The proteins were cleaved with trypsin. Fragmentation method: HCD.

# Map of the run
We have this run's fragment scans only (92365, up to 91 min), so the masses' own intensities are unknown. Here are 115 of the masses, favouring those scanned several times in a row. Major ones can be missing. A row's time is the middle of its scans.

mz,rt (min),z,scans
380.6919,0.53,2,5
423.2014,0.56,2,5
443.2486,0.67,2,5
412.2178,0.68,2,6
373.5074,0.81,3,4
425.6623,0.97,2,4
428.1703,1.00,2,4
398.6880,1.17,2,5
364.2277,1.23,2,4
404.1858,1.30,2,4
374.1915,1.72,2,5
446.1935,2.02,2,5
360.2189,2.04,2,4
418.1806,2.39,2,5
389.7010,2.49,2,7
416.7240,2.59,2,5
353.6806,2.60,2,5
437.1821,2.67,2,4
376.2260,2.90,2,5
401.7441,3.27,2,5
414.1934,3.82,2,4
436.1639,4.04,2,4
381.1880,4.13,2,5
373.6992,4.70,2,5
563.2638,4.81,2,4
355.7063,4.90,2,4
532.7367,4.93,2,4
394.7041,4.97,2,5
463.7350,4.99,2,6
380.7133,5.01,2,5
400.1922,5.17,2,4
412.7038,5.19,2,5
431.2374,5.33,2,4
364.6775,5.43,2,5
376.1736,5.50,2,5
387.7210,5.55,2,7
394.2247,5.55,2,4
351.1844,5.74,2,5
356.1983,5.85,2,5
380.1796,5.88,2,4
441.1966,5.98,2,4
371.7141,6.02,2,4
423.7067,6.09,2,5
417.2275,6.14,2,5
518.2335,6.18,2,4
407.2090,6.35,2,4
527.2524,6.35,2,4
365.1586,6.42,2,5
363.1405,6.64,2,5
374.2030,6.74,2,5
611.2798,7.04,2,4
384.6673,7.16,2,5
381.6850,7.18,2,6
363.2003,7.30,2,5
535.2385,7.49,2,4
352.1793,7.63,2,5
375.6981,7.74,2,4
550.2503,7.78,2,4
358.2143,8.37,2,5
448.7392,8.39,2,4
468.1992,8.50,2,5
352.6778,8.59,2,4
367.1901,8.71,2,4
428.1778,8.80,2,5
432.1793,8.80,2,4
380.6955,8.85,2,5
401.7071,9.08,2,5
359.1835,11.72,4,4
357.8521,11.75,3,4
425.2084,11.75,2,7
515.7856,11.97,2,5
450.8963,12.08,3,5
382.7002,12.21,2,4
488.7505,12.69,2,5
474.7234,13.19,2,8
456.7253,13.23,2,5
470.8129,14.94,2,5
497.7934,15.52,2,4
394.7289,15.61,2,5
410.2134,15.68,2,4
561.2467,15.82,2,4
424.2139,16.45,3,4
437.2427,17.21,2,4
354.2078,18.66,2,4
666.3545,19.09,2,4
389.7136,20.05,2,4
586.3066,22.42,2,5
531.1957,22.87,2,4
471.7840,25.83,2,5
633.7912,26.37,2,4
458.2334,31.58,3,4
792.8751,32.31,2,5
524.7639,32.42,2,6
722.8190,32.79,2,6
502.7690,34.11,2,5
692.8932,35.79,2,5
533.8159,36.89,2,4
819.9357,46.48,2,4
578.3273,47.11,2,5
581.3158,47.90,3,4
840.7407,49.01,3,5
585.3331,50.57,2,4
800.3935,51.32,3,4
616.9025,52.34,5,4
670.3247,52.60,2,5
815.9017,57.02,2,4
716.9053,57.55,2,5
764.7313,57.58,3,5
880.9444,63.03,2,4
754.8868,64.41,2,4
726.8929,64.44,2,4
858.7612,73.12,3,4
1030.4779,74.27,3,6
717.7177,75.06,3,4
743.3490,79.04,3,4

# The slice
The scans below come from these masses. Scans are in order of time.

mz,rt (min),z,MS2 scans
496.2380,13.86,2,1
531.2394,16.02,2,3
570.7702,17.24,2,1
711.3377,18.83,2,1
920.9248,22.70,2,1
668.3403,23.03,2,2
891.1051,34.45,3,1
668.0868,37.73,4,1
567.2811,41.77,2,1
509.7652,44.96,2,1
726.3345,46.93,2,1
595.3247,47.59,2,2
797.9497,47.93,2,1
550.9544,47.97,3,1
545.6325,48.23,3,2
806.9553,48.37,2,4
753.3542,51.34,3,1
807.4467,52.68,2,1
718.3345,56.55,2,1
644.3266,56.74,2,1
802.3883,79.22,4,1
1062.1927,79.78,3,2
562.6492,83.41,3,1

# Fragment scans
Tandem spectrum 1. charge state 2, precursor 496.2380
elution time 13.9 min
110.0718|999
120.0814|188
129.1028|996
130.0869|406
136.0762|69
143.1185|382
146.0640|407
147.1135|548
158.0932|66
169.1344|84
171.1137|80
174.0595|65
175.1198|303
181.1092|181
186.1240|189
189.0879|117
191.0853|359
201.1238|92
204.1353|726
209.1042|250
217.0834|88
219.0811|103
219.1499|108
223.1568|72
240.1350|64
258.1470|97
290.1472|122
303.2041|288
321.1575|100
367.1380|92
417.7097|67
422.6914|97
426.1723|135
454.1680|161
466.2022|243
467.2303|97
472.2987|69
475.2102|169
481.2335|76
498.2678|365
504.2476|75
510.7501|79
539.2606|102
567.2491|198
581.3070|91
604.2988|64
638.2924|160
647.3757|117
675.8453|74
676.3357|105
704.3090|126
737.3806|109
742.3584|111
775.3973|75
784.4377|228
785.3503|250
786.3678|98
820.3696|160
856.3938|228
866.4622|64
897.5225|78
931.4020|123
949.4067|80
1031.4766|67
Assigned peaks:
* 147.1135 = y1+ +K
* 604.2988 = y5+
* 820.3696 = y7+ +SE
* 171.1137 = b2+ +AV
* 258.1470 = b3+ +S
* 129.1028 = y1-H2O+
* 130.0869 = y1-NH3+
* 240.1350 = b3-H2O+
* 143.1185 = a2+
Best match: AVSEDLNDK as its M+1 isotope
P(correct): 45%
Close rivals: another sequence or form 55%

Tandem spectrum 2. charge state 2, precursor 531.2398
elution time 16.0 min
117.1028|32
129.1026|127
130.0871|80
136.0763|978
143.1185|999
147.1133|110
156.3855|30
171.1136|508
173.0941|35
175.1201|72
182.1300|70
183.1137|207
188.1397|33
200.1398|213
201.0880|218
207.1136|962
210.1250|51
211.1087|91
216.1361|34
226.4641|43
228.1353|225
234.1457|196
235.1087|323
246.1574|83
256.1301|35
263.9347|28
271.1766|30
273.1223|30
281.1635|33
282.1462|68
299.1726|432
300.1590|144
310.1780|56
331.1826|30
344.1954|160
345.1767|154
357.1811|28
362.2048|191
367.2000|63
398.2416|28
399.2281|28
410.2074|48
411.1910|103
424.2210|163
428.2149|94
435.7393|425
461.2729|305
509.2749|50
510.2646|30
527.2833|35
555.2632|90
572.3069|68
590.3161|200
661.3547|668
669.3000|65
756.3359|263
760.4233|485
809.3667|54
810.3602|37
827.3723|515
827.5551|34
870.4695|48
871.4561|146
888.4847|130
Assigned peaks:
* 147.1133 = y1+ +K
* 310.1780 = y2+ +Y
* 367.2000 = y3+ +G
* 424.2210 = y4+ +G
* 555.2632 = y5+ +M
* 669.3000 = y6+ +N
* 756.3359 = y7+ +S
* 827.3723 = y8+ +A
* 235.1087 = b2+ +AY
* 129.1026 = y1-H2O+
* 130.0871 = y1-NH3+
* 809.3667 = y8-H2O+
* 810.3602 = y8-NH3+
* 207.1136 = a2+
* 273.1223 = internal-ASN
* 136.0763 = immonium Y
Best match: AYASNMGGYK
P(correct): 99%
Close rivals: nothing close

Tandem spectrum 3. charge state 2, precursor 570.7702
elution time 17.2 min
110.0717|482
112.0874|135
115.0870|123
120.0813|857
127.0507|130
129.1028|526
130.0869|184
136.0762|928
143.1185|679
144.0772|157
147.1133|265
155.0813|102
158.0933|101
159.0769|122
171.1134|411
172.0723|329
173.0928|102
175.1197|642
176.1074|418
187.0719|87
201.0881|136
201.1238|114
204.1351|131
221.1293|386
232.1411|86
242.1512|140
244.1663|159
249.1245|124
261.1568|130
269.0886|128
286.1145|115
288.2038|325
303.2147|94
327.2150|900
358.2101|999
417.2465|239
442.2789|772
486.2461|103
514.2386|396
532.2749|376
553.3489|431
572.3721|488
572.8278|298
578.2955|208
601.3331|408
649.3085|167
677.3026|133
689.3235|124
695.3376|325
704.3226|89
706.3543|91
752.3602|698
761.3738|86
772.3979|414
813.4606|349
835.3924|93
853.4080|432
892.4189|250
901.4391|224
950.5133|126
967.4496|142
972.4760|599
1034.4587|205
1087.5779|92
Assigned peaks:
* 147.1133 = y1+ +K
* 204.1351 = y2+ +G
* 261.1568 = y3+ +G
* 358.2101 = y4+ +P
* 578.2955 = y6+ +GY
* 706.3543 = y7+ +Q
* 835.3924 = y8+ +E
* 892.4189 = y9+ +G
* 249.1245 = b2+ +FT
* 129.1028 = y1-H2O+
* 130.0869 = y1-NH3+
* 689.3235 = y7-NH3+
* 221.1293 = a2+
* 120.0813 = immonium F
* 136.0762 = immonium Y
Best match: FTGEQGYPGGK
P(correct): 99%
Close rivals: nothing close

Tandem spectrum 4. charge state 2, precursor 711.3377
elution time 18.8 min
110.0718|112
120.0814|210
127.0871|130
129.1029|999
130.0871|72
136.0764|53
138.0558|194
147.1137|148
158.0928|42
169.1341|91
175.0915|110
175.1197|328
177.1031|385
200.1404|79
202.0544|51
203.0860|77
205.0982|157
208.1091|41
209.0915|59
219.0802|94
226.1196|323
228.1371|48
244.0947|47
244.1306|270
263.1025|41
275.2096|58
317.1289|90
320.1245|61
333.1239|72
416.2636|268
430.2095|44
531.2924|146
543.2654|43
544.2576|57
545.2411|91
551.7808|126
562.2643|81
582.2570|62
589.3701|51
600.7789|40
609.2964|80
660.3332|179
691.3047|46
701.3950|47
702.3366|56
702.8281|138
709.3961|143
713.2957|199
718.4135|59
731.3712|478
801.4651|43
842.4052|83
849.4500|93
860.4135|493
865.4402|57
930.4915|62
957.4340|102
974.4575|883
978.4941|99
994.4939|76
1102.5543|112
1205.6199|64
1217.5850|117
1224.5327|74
Assigned peaks:
* 175.1197 = y1+ +R
* 416.2636 = y3+ +QI
* 531.2924 = y4+ +D
* 660.3332 = y5+ +E
* 731.3712 = y6+ +A
* 860.4135 = y7+ +E
* 974.4575 = y8+ +N
* 1102.5543 = y9+ +K
* 551.7808 = y9++
* 1217.5850 = y10+ +D
* 609.2964 = y10++
* 205.0982 = b2+ +GF
* 320.1245 = b3+ +D
* 562.2643 = b5+ +KN
* 691.3047 = b6+ +E
* 158.0928 = y1-NH3+
* 842.4052 = y7-H2O+
* 957.4340 = y8-NH3+
* 543.2654 = y9-NH3++
* 600.7789 = y10-NH3++
* 430.2095 = b4-H2O+
* 544.2576 = b5-H2O+
* 545.2411 = b5-NH3+
* 177.1031 = a2+
* 702.3366 = p-H2O++
* 702.8281 = p-NH3++
* 244.0947 = internal-NE
* 244.1306 = internal-DK
* 263.1025 = internal-FD
* 120.0814 = immonium F
Best match: GFDKNEAEDQIR
P(correct): 99%
Close rivals: nothing close

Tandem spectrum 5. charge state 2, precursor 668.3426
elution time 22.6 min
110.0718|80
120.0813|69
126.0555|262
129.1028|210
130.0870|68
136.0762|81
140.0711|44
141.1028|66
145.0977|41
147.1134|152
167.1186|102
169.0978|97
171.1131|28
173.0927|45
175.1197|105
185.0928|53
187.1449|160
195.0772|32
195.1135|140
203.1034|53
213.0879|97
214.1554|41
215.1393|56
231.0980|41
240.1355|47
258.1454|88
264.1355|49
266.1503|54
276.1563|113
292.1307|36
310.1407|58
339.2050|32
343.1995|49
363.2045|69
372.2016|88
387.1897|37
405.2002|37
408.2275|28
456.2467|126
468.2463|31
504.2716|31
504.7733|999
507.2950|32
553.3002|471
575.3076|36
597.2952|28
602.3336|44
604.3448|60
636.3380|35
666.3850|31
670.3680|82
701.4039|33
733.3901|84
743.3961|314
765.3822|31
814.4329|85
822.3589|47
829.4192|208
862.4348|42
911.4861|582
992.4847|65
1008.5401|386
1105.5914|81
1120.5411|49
Assigned peaks:
* 147.1134 = y1+ +K
* 276.1563 = y2+ +E
* 405.2002 = y3+ +E
* 504.2716 = y4+ +V
* 575.3076 = y5+ +A
* 743.3961 = y7+ +PA
* 372.2016 = y7++
* 814.4329 = y8+ +A
* 911.4861 = y9+ +P
* 456.2467 = y9++
* 1008.5401 = y10+ +P
* 504.7733 = y10++
* 1105.5914 = y11+ +P
* 553.3002 = y11++
* 231.0980 = b2+ +ET
* 129.1028 = y1-H2O+
* 130.0870 = y1-NH3+
* 258.1454 = y2-H2O+
* 387.1897 = y3-H2O+
* 213.0879 = b2-H2O+
* 310.1407 = b3-H2O+
* 203.1034 = a2+
* 141.1028 = internal-PA-CO
* 167.1186 = internal-PP-CO
* 169.0978 = internal-PA
* 171.1131 = internal-AV
* 195.1135 = internal-PP
* 240.1355 = internal-APA
* 266.1503 = internal-PPA
* 339.2050 = internal-PAAV
* 363.2045 = internal-PPPA
* 408.2275 = internal-PAPAA
* 468.2463 = internal-PAAVE
* 507.2950 = internal-PAPAAV
Best match: ETPPPAPAAVEEK
P(correct): 99%
Close rivals: nothing close

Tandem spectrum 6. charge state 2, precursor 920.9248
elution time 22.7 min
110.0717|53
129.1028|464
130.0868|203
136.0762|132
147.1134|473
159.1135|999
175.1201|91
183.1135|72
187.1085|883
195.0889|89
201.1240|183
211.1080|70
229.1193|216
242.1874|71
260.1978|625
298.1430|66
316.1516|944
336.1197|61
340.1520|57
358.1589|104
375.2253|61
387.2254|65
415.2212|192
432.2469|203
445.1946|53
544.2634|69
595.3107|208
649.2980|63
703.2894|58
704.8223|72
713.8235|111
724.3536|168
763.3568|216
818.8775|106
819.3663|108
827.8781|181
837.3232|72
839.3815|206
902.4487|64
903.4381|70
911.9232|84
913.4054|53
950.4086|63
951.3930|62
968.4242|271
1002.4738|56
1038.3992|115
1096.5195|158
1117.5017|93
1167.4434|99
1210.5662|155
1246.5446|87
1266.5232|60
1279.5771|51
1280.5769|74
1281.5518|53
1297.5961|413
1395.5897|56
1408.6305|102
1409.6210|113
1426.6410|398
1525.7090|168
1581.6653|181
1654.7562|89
Assigned peaks:
* 147.1134 = y1+ +K
* 260.1978 = y2+ +L
* 375.2253 = y3+ +D
* 432.2469 = y4+ +G
* 595.3107 = y5+ +Y
* 724.3536 = y6+ +E
* 839.3815 = y7+ +D
* 968.4242 = y8+ +E
* 1096.5195 = y9+ +K
* 1210.5662 = y10+ +N
* 1297.5961 = y11+ +S
* 649.2980 = y11++
* 1426.6410 = y12+ +E
* 713.8235 = y12++
* 1525.7090 = y13+ +V
* 763.3568 = y13++
* 1654.7562 = y14+ +E
* 827.8781 = y14++
* 187.1085 = b2+ +SV
* 316.1516 = b3+ +E
* 415.2212 = b4+ +V
* 544.2634 = b5+ +E
* 1002.4738 = b9+
* 1117.5017 = b10+ +D
* 1246.5446 = b11+ +E
* 1409.6210 = b12+ +Y
* 1581.6653 = b14+ +GD
* 129.1028 = y1-H2O+
* 130.0868 = y1-NH3+
* 242.1874 = y2-H2O+
* 950.4086 = y8-H2O+
* 951.3930 = y8-NH3+
* 1279.5771 = y11-H2O+
* 1280.5769 = y11-NH3+
* 1408.6305 = y12-H2O+
* 704.8223 = y12-H2O++
* 818.8775 = y14-H2O++
* 819.3663 = y14-NH3++
* 298.1430 = b3-H2O+
* 159.1135 = a2+
* 387.2254 = a4+
* 911.9232 = p-H2O++
* 201.1240 = internal-VE-CO
* 211.1080 = internal-VE-H2O
* 229.1193 = internal-VE
* 336.1197 = internal-YGD
* 445.1946 = internal-EVES
* 136.0762 = immonium Y
Best match: SVEVESNKEDEYGDLK
P(correct): 99%
Close rivals: nothing close

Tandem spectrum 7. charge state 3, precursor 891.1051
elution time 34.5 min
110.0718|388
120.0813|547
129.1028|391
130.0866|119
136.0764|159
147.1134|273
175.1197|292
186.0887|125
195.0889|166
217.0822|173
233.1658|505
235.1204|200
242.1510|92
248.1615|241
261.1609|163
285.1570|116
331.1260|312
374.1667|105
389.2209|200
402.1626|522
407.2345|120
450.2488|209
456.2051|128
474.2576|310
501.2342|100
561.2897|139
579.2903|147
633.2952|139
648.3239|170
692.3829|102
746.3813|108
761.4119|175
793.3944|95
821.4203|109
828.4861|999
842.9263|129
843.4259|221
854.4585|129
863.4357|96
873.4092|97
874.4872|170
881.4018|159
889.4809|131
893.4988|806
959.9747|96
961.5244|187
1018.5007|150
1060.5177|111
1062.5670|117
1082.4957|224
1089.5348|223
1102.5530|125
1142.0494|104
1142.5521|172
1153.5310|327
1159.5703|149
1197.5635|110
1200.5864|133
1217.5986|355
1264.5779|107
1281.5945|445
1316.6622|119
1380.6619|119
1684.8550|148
Assigned peaks:
* 147.1134 = y1+ +K
* 248.1615 = y2+ +T
* 474.2576 = y4+ +PE
* 561.2897 = y5+ +S
* 648.3239 = y6+ +S
* 761.4119 = y7+ +L
* 874.4872 = y8+ +I
* 961.5244 = y9+ +S
* 1062.5670 = y10+ +T
* 261.1609 = b2+ +FL
* 389.2209 = b3+ +Q
* 129.1028 = y1-H2O+
* 130.0866 = y1-NH3+
* 233.1658 = a2+
* 110.0718 = immonium H
* 120.0813 = immonium F
* 136.0764 = immonium Y
Best match: FLQYN(deam)SPHPTVADHTSILSSPETK as its M+1 isotope
P(correct): 85%
Close rivals: another sequence or form 15%

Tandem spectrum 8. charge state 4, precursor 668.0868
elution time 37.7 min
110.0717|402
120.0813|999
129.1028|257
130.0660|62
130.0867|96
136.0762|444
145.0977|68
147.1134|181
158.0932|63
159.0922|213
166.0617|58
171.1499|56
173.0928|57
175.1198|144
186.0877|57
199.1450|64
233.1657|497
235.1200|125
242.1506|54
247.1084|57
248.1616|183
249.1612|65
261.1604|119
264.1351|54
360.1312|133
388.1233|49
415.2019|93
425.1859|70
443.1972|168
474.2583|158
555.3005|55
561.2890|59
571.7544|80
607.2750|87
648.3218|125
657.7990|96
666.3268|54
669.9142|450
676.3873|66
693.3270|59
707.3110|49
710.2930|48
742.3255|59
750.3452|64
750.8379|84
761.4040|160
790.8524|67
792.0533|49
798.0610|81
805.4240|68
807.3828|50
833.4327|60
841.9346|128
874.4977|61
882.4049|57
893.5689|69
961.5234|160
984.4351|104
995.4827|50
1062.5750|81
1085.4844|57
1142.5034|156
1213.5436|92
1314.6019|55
Assigned peaks:
* 147.1134 = y1+ +K
* 248.1616 = y2+ +T
* 474.2583 = y4+ +PE
* 561.2890 = y5+ +S
* 648.3218 = y6+ +S
* 761.4040 = y7+ +L
* 874.4977 = y8+ +I
* 961.5234 = y9+ +S
* 1062.5750 = y10+ +T
* 841.9346 = y16++
* 261.1604 = b2+ +FL
* 666.3268 = b5+ +QYN
* 129.1028 = y1-H2O+
* 130.0867 = y1-NH3+
* 233.1657 = a2+
* 235.1200 = internal-PH
* 242.1506 = internal-LQ
* 110.0717 = immonium H
* 120.0813 = immonium F
* 136.0762 = immonium Y
Best match: FLQYNSPHPTVADHTSILSSPETK
P(correct): 99%
Close rivals: nothing close

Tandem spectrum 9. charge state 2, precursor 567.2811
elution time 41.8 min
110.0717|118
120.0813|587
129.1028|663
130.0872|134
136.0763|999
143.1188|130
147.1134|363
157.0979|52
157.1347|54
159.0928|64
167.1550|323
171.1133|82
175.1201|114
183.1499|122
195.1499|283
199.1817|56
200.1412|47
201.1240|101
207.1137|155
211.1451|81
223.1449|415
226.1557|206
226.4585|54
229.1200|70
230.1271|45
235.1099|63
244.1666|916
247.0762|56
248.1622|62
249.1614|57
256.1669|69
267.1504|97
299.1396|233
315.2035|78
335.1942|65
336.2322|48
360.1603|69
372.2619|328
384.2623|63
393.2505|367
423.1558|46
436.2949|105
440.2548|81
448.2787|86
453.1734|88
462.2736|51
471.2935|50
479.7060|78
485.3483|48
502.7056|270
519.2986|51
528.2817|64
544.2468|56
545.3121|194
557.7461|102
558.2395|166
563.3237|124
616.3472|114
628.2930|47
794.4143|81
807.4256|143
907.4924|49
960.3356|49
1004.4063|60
Assigned peaks:
* 147.1134 = y1+ +K
* 248.1622 = y2+ +T
* 335.1942 = y3+ +S
* 448.2787 = y4+ +L
* 807.4256 = y7+ +DMI
* 129.1028 = y1-H2O+
* 130.0872 = y1-NH3+
* 299.1396 = a2+
* 360.1603 = internal-DMI
* 136.0763 = immonium Y
Best match: YYDMILSTK
P(correct): 99%
Close rivals: nothing close

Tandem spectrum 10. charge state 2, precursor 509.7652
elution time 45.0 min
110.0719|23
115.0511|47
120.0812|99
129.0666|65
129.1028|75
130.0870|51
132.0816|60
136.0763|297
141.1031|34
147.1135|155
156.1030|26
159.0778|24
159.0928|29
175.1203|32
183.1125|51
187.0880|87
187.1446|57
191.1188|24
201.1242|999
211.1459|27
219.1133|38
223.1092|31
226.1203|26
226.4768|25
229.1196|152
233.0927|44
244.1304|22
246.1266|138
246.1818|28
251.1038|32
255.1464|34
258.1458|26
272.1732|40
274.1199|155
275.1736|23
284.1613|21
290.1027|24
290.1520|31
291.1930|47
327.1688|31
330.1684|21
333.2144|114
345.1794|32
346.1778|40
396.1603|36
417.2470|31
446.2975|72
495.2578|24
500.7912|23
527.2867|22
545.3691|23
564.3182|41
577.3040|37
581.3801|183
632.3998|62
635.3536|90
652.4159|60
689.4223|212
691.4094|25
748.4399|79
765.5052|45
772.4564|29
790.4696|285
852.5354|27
Assigned peaks:
* 147.1135 = y1+ +K
* 577.3040 = y5+
* 129.0666 = b2+ +GA
* 129.1028 = y1-H2O+
* 130.0870 = y1-NH3+
* 495.2578 = b6-H2O+
Best match: GAEAIADMLK
P(correct): 90%
Close rivals: nothing close
Another precursor seems to contribute: DLTGSVLSVK (2+, m/z 509.79): b2+ 229.1196, y2+ 246.1818, b3+ 330.1684, y3+ 333.2144, y4+ 446.2975, y5+ 545.3691, y6+ 632.3998, y7+ 689.4223, y8+ 790.4696

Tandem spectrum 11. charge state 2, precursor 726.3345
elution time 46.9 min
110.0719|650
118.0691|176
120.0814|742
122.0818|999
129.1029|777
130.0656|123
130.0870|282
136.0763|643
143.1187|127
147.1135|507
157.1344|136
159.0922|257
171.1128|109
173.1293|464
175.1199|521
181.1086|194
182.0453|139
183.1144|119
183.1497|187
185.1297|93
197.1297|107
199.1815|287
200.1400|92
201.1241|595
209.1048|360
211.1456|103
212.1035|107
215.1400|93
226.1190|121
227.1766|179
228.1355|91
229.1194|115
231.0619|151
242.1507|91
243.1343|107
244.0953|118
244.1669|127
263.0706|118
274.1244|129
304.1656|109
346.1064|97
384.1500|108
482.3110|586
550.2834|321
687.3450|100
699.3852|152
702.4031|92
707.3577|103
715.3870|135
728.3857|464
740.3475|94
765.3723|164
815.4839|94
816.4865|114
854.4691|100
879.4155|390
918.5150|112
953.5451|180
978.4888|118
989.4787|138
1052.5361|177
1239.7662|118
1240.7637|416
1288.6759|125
Assigned peaks:
* 147.1135 = y1+ +K
* 989.4787 = y9+
* 263.0706 = b2+ +DM(ox)
* 129.1029 = y1-H2O+
* 130.0870 = y1-NH3+
* 346.1064 = b3-H2O+
Best match: DM(ox)TVEEAVDLADK
P(correct): 90%
Close rivals: nothing close

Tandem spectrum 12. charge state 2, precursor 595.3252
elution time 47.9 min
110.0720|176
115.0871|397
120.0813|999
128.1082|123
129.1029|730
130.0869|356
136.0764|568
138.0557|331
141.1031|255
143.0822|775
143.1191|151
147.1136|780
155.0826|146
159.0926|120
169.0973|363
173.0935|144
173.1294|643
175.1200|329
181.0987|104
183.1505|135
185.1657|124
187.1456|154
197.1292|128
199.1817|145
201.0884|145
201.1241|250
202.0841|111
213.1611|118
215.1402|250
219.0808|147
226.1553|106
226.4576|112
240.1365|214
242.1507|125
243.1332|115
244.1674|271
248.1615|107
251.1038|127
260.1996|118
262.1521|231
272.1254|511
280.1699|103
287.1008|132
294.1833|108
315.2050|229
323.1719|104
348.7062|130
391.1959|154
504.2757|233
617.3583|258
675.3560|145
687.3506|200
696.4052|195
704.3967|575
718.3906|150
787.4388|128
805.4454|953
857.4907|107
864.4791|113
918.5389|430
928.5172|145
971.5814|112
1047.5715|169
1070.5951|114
Assigned peaks:
* 175.1200 = y1+ +R
* 262.1521 = y2+ +S
* 391.1959 = y3+ +E
* 504.2757 = y4+ +L
* 704.3967 = y6+ +SL
* 805.4454 = y7+ +T
* 1047.5715 = y9+ +EL
* 143.0822 = b2+ +AA
* 272.1254 = b3+ +E
* 787.4388 = y7-H2O+
* 115.0871 = a2+
Best match: AAELTSLLESR
P(correct): 99%
Close rivals: nothing close

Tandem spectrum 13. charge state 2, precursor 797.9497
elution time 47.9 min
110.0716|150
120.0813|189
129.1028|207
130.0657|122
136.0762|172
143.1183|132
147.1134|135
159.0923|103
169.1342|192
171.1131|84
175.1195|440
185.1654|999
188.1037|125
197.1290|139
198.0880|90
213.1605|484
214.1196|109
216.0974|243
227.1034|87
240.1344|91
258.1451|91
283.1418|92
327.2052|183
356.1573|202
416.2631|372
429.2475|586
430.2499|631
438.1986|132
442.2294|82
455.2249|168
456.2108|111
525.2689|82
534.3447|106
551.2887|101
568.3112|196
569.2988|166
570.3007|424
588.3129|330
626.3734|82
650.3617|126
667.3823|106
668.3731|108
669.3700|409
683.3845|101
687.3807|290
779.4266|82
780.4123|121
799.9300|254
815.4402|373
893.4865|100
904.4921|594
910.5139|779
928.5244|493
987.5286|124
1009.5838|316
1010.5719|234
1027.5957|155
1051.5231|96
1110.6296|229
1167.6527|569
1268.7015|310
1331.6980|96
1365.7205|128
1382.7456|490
Assigned peaks:
* 175.1195 = y1+ +R
* 416.2631 = y4+ +GIA
* 570.3007 = y6+ +GD(-h2o)
* 669.3700 = y7+ +V
* 910.5139 = y9+ +LQ
* 1009.5838 = y10+ +V
* 1110.6296 = y11+ +T
* 1167.6527 = y12+ +G
* 1268.7015 = y13+ +T
* 1382.7456 = y14+ +N
* 213.1605 = b2+ +IV
* 327.2052 = b3+ +N
* 893.4865 = y9-NH3+
* 1365.7205 = y14-NH3+
* 568.3112 = b6-H2O+
* 569.2988 = b6-NH3+
* 667.3823 = b7-H2O+
* 185.1654 = a2+
* 143.1183 = internal-GI-CO
* 171.1131 = internal-GI
* 188.1037 = internal-NT-CO
* 198.0880 = internal-NT-H2O
* 214.1196 = internal-VN
* 216.0974 = internal-NT
* 240.1344 = internal-GTV-H2O
* 258.1451 = internal-GTV
Best match: IVNTGTVLQVGD(-h2o)GIAR
P(correct): 70%
Close rivals: IVNTGT(-h2o)VLQVGDGIAR 10%; another sequence or form 20%
Localization is not certain.

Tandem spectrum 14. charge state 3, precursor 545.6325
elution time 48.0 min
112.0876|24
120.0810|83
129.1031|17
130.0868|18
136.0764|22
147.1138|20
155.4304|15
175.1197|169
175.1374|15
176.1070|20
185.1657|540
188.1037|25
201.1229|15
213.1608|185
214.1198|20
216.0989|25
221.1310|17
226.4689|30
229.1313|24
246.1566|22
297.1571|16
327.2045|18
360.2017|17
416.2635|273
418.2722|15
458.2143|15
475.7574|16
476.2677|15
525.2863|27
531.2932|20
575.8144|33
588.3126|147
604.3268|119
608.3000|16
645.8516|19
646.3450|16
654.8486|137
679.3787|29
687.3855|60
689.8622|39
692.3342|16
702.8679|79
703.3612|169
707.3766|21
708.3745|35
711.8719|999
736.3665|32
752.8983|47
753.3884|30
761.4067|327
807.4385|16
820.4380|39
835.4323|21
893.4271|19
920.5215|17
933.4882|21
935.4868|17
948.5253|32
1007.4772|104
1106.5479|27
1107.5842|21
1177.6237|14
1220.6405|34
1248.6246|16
Assigned peaks: none made
Best match: unidentified

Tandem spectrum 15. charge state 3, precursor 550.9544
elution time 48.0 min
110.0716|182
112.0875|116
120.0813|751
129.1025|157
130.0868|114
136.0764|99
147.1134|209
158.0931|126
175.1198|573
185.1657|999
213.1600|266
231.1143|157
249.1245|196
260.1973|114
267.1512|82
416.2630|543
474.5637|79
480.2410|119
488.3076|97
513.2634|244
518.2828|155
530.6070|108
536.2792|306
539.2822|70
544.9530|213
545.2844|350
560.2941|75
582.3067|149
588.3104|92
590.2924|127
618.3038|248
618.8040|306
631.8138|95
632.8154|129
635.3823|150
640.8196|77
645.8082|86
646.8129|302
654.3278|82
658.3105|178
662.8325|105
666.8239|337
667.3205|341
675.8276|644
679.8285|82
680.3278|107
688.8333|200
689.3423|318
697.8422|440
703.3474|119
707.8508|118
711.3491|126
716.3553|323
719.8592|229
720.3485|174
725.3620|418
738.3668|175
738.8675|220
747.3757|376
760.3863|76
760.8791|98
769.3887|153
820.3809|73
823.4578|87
Assigned peaks:
* 175.1198 = y1+ +R
* 416.2630 = y4+ +GIA
* 662.8325 = y13++
* 719.8592 = y14++ +N
* 480.2410 = y14+++
* 769.3887 = y15++ +V
* 513.2634 = y15+++
* 213.1600 = b2+ +IV
* 158.0931 = y1-NH3+
* 760.3863 = y15-H2O++
* 760.8791 = y15-NH3++
* 185.1657 = a2+
* 544.9530 = p-H2O+++
* 545.2844 = p-NH3+++
* 112.0875 = immonium R-NH3
Best match: IVNTGTVLQVGDGIAR and a calcium ion in place of two protons (+37.947 Da), position not fixed by the fragments
P(correct): 30%
Close rivals: another sequence or form 70%

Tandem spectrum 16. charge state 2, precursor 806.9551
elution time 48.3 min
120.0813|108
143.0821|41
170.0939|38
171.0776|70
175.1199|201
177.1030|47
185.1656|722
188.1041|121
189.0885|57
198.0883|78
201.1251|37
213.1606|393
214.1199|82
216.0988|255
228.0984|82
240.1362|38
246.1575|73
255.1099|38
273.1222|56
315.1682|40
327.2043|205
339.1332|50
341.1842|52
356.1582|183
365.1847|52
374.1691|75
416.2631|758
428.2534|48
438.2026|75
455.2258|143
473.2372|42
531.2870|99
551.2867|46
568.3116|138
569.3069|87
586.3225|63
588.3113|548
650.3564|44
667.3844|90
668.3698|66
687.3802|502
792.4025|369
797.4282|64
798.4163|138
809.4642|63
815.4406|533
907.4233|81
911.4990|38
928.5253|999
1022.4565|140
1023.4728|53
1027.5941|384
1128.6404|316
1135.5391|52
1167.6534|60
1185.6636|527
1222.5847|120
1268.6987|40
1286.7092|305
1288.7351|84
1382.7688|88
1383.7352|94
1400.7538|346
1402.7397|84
Assigned peaks:
* 175.1199 = y1+ +R
* 246.1575 = y2+ +A
* 416.2631 = y4+ +GI
* 531.2870 = y5+ +D
* 588.3113 = y6+ +G
* 687.3802 = y7+ +V
* 815.4406 = y8+ +Q
* 928.5253 = y9+ +L
* 1027.5941 = y10+ +V
* 1128.6404 = y11+ +T
* 1185.6636 = y12+ +G
* 1286.7092 = y13+ +T
* 1400.7538 = y14+ +N
* 213.1606 = b2+ +IV
* 327.2043 = b3+ +N
* 428.2534 = b4+ +T
* 586.3225 = b6+ +GT
* 797.4282 = y8-H2O+
* 798.4163 = y8-NH3+
* 911.4990 = y9-NH3+
* 1167.6534 = y12-H2O+
* 1268.6987 = y13-H2O+
* 1383.7352 = y14-NH3+
* 568.3116 = b6-H2O+
* 667.3844 = b7-H2O+
* 668.3698 = b7-NH3+
* 185.1656 = a2+
* 188.1041 = internal-NT-CO
* 198.0883 = internal-NT-H2O
* 201.1251 = internal-TV
* 214.1199 = internal-VN
* 216.0988 = internal-NT
* 255.1099 = internal-NTG-H2O
* 273.1222 = internal-NTG
* 315.1682 = internal-VNT
* 374.1691 = internal-NTGT
Best match: IVNTGTVLQVGDGIAR
P(correct): 99%
Close rivals: nothing close

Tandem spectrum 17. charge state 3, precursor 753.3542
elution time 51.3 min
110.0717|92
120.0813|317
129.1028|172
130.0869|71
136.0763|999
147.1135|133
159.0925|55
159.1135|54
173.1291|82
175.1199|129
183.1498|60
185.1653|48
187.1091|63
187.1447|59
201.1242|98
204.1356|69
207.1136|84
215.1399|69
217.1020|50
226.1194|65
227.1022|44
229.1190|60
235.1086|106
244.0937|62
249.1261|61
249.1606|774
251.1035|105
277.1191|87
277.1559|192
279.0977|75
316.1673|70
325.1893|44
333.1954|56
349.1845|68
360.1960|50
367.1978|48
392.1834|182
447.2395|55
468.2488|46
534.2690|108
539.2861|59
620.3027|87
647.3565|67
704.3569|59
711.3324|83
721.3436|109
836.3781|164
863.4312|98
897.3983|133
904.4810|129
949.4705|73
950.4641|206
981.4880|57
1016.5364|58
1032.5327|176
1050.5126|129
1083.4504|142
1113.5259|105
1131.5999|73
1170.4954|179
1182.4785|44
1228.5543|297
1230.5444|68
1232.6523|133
Assigned peaks:
* 175.1199 = y1+ +R
* 349.1845 = y3+ +SS
* 620.3027 = y6+ +GVD
* 721.3436 = y7+ +T
* 836.3781 = y8+ +D
* 949.4705 = y9+ +L
* 1050.5126 = y10+ +T
* 279.0977 = b2+ +YD
* 392.1834 = b3+ +L
* 251.1035 = a2+
* 244.0937 = internal-AGD
* 136.0763 = immonium Y
Best match: YDLSASTAGDQVTLDTGVDSSR
P(correct): 90%
Close rivals: nothing close
Another precursor seems to contribute: FSVSGEGEGDATYGK (2+, m/z 752.33): y1+ 147.1135, y2+ 204.1356, b2+ 235.1086, y3+ 367.1978, y4+ 468.2488, y5+ 539.2861, y7+ 711.3324, y9+ 897.3983, y12+ 1170.4954

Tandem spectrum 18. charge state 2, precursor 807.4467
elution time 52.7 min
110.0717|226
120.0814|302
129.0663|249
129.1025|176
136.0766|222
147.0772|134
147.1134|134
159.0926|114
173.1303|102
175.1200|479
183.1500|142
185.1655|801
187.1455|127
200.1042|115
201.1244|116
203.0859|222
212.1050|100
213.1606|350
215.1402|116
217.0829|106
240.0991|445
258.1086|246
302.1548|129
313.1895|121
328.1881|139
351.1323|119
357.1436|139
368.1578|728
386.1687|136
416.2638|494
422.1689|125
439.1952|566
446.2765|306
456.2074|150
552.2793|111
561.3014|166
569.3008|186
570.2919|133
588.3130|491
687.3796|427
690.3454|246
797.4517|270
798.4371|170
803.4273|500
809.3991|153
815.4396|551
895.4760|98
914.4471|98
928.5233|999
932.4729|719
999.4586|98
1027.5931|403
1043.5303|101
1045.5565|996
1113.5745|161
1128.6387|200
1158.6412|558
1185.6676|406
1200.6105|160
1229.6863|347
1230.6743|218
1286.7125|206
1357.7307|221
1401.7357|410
Against scan 16, this peptide measures about 0.98 Da heavier. Recurring here: that scan's y6+, y7+, y8+, y9+, y10+, y11+, y12+ and y13+. Shifted by that mass: scan 16's b3+ to 328.1881, y14+ to 1401.7357.
Assigned peaks:
* 175.1200 = y1+ +R
* 416.2638 = y4+ +GIA
* 588.3130 = y6+ +GD
* 687.3796 = y7+ +V
* 815.4396 = y8+ +Q
* 928.5233 = y9+ +L
* 1027.5931 = y10+ +V
* 1128.6387 = y11+ +T
* 1185.6676 = y12+ +G
* 1286.7125 = y13+ +T
* 1401.7357 = y14+ +N(deam)
* 213.1606 = b2+ +IV
* 328.1881 = b3+ +N(deam)
* 569.3008 = b6-H2O+
* 185.1655 = a2+
* 798.4371 = p-H2O++
Best match: IVN(deam)TGTVLQVGDGIAR
P(correct): 99%
Close rivals: nothing close

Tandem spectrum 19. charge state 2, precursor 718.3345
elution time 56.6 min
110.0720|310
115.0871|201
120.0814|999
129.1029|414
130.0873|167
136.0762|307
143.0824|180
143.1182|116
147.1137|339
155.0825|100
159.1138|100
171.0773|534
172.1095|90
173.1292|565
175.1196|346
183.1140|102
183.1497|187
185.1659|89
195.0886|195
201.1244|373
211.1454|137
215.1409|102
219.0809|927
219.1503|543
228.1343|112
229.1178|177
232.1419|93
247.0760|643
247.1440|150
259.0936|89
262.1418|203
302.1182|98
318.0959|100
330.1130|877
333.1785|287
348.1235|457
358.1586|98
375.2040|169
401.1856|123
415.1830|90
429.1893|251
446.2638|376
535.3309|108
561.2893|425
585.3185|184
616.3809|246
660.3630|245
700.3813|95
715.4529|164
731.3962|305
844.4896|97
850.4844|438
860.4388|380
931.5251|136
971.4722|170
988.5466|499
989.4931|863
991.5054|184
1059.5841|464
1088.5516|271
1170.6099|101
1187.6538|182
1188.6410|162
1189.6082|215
Compared with scan 11, this peptide measures about 16.00 Da lighter. The peaks in common include scan 11's y1+ and y9+. Moved by the same mass: scan 11's b2+ to 247.0760.
Assigned peaks:
* 147.1137 = y1+ +K
* 262.1418 = y2+ +D
* 333.1785 = y3+ +A
* 446.2638 = y4+ +L
* 561.2893 = y5+ +D
* 660.3630 = y6+ +V
* 731.3962 = y7+ +A
* 860.4388 = y8+ +E
* 989.4931 = y9+ +E
* 1088.5516 = y10+ +V
* 1189.6082 = y11+ +T
* 247.0760 = b2+ +DM
* 348.1235 = b3+ +T
* 129.1029 = y1-H2O+
* 130.0873 = y1-NH3+
* 971.4722 = y9-H2O+
* 330.1130 = b3-H2O+
* 219.0809 = a2+
* 173.1292 = internal-TV-CO
* 183.1140 = internal-TV-H2O
* 201.1244 = internal-TV
* 229.1178 = internal-VE
* 259.0936 = internal-EE
* 415.1830 = internal-EAVD
Best match: DMTVEEAVDLADK
P(correct): 99%
Close rivals: nothing close

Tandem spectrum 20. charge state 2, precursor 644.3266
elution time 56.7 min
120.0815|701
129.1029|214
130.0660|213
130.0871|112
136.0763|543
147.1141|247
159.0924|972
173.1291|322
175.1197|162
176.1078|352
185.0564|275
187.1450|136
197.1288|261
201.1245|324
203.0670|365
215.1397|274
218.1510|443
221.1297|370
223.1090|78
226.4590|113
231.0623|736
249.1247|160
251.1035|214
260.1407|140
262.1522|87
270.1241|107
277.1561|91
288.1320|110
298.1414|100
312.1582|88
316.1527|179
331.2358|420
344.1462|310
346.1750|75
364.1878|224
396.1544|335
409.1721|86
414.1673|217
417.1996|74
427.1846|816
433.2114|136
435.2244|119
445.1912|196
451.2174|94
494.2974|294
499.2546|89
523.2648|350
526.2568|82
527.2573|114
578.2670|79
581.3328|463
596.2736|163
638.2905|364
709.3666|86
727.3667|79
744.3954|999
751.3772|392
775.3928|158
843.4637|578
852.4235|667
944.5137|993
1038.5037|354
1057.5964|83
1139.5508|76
Assigned peaks:
* 147.1141 = y1+ +K
* 218.1510 = y2+ +A
* 331.2358 = y3+ +L
* 494.2974 = y4+ +Y
* 581.3328 = y5+ +S
* 744.3954 = y6+ +Y
* 843.4637 = y7+ +V
* 944.5137 = y8+ +T
* 1057.5964 = y9+ +I
* 231.0623 = b2+ +DD
* 344.1462 = b3+ +I
* 445.1912 = b4+ +T
* 129.1029 = y1-H2O+
* 130.0871 = y1-NH3+
* 201.1245 = y2-NH3+
* 727.3667 = y6-NH3+
* 364.1878 = y6-NH3++
* 427.1846 = b4-H2O+
* 526.2568 = b5-H2O+
* 203.0670 = a2+
* 316.1527 = a3+
* 417.1996 = a4+
* 187.1450 = internal-IT-CO
* 197.1288 = internal-IT-H2O
* 215.1397 = internal-IT
* 223.1090 = internal-YS-CO
* 251.1035 = internal-YS
* 277.1561 = internal-YL
* 396.1544 = internal-YSY-H2O
* 414.1673 = internal-YSY
* 435.2244 = internal-SYLA
* 451.2174 = internal-TVYS
* 136.0763 = immonium Y
Best match: DDITVYSYLAK
P(correct): 99%
Close rivals: nothing close
Another precursor seems to contribute: FTWTIDNFSR (2+, m/z 643.81): y1+ 175.1197, b2+ 249.1247, y2+ 262.1522, y4+ 523.2648, y5+ 638.2905, y6+ 751.3772, y7+ 852.4235, y8+ 1038.5037, y9+ 1139.5508

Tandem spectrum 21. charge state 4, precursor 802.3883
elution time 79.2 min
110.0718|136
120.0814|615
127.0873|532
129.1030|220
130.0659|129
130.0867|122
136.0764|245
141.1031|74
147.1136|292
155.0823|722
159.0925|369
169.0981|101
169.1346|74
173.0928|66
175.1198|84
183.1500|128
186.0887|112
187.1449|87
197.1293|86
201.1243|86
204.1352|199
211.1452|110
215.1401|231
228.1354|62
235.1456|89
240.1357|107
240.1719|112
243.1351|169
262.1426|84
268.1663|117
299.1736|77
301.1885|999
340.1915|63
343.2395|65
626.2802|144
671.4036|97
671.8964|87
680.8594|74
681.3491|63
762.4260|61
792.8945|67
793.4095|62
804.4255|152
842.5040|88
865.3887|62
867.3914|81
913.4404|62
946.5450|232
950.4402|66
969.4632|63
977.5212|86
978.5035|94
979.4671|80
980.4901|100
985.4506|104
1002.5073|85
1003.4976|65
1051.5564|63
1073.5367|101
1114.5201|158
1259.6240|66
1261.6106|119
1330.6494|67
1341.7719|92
Assigned peaks: none made
Best match: no confident match

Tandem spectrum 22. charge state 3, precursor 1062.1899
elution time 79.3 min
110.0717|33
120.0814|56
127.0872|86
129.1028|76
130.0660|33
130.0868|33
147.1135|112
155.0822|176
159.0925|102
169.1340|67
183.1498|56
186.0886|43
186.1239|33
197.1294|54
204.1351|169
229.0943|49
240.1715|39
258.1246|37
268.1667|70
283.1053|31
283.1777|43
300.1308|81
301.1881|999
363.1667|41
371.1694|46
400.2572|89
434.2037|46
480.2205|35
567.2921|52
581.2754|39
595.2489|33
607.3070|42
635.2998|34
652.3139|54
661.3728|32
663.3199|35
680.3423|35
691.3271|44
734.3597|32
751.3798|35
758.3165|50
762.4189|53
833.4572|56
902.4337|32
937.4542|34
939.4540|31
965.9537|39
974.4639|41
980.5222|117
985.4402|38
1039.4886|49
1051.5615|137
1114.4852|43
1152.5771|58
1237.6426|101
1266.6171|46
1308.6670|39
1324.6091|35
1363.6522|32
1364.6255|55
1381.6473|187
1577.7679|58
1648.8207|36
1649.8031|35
Assigned peaks:
* 147.1135 = y1+ +K
* 204.1351 = y2+ +G
* 301.1881 = y3+ +P
* 400.2572 = y4+ +V
* 661.3728 = y6+ +NF
* 762.4189 = y7+ +T
* 833.4572 = y8+ +A
* 980.5222 = y9+ +F
* 1051.5615 = y10+ +A
* 1237.6426 = y11+ +W
* 155.0822 = b2+ +GP
* 268.1667 = b3+ +I
* 902.4337 = b8+
* 1039.4886 = b9+ +H
* 1152.5771 = b10+ +I
* 1266.6171 = b11+ +N
* 1381.6473 = b12+ +D
* 691.3271 = b12++
* 1577.7679 = b14+ +PV
* 974.4639 = b18++
* 129.1028 = y1-H2O+
* 130.0868 = y1-NH3+
* 186.1239 = y2-H2O+
* 283.1777 = y3-H2O+
* 607.3070 = b6-NH3+
* 1364.6255 = b12-NH3+
* 965.9537 = b18-NH3++
* 127.0872 = a2+
* 240.1715 = a3+
* 169.1340 = internal-PV-CO
* 186.0886 = internal-AN
* 197.1294 = internal-PV
* 229.0943 = internal-NN
* 258.1246 = internal-AW
* 300.1308 = internal-ANN
* 363.1667 = internal-TNF
* 371.1694 = internal-ANNA
* 434.2037 = internal-FATN
* 480.2205 = internal-DHIN
* 567.2921 = internal-PVANNA
* 110.0717 = immonium H
* 120.0814 = immonium F
* 159.0925 = immonium W
Best match: GPIENLYDHINDPVANNAWAFATNFVPGK
P(correct): 99%
Close rivals: nothing close

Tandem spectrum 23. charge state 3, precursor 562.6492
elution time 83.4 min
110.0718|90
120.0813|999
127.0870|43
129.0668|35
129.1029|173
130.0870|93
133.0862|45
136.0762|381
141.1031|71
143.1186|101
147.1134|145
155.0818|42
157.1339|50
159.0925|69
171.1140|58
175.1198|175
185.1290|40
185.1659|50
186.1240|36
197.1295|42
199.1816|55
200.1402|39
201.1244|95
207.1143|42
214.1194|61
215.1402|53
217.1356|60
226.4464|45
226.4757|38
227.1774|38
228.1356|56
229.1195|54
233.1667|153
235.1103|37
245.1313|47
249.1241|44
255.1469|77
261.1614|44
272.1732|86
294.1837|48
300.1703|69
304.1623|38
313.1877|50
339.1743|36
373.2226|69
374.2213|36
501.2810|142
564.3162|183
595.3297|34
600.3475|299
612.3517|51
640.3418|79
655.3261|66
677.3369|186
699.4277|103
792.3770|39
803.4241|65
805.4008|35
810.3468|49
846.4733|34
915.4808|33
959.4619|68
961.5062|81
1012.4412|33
Assigned peaks:
* 175.1198 = y1+ +R
* 272.1732 = y2+ +P
* 373.2226 = y3+ +T
* 501.2810 = y4+ +Q
* 600.3475 = y5+ +V
* 699.4277 = y6+ +V
* 846.4733 = y7+ +F
* 961.5062 = y8+ +D
* 300.1703 = b2+ +LW
* 612.3517 = b5+ +VNV
* 255.1469 = y2-NH3+
* 595.3297 = b5-NH3+
* 313.1877 = internal-VNV
* 120.0813 = immonium F
* 159.0925 = immonium W
Best match: LWVNVLDFVVQTPR
P(correct): 99%
Close rivals: nothing close

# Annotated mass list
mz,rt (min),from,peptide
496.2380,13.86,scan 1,AVSEDLNDK as its M+1 isotope (only a guess)
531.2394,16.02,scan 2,AYASNMGGYK
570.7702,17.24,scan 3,FTGEQGYPGGK
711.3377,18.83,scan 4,GFDKNEAEDQIR
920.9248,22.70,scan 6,SVEVESNKEDEYGDLK
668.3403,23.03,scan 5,ETPPPAPAAVEEK
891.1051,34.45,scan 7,FLQYN(deam)SPHPTVADHTSILSSPETK as its M+1 isotope
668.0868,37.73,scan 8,FLQYNSPHPTVADHTSILSSPETK
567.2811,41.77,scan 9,YYDMILSTK
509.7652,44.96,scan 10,GAEAIADMLK
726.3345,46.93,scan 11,DM(ox)TVEEAVDLADK
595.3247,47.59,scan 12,AAELTSLLESR
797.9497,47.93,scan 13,IVNTGTVLQVGD(-h2o)GIAR (site uncertain)
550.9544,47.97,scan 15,"IVNTGTVLQVGDGIAR, carrying a calcium ion in place of two protons (+37.947 Da) at an undetermined site (only a guess)"
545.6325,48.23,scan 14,no label
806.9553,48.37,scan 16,IVNTGTVLQVGDGIAR
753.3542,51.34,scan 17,YDLSASTAGDQVTLDTGVDSSR
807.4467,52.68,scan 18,IVN(deam)TGTVLQVGDGIAR
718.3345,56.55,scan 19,DMTVEEAVDLADK
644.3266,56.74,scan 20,DDITVYSYLAK
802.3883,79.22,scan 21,no label
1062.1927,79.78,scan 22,GPIENLYDHINDPVANNAWAFATNFVPGK
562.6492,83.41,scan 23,LWVNVLDFVVQTPR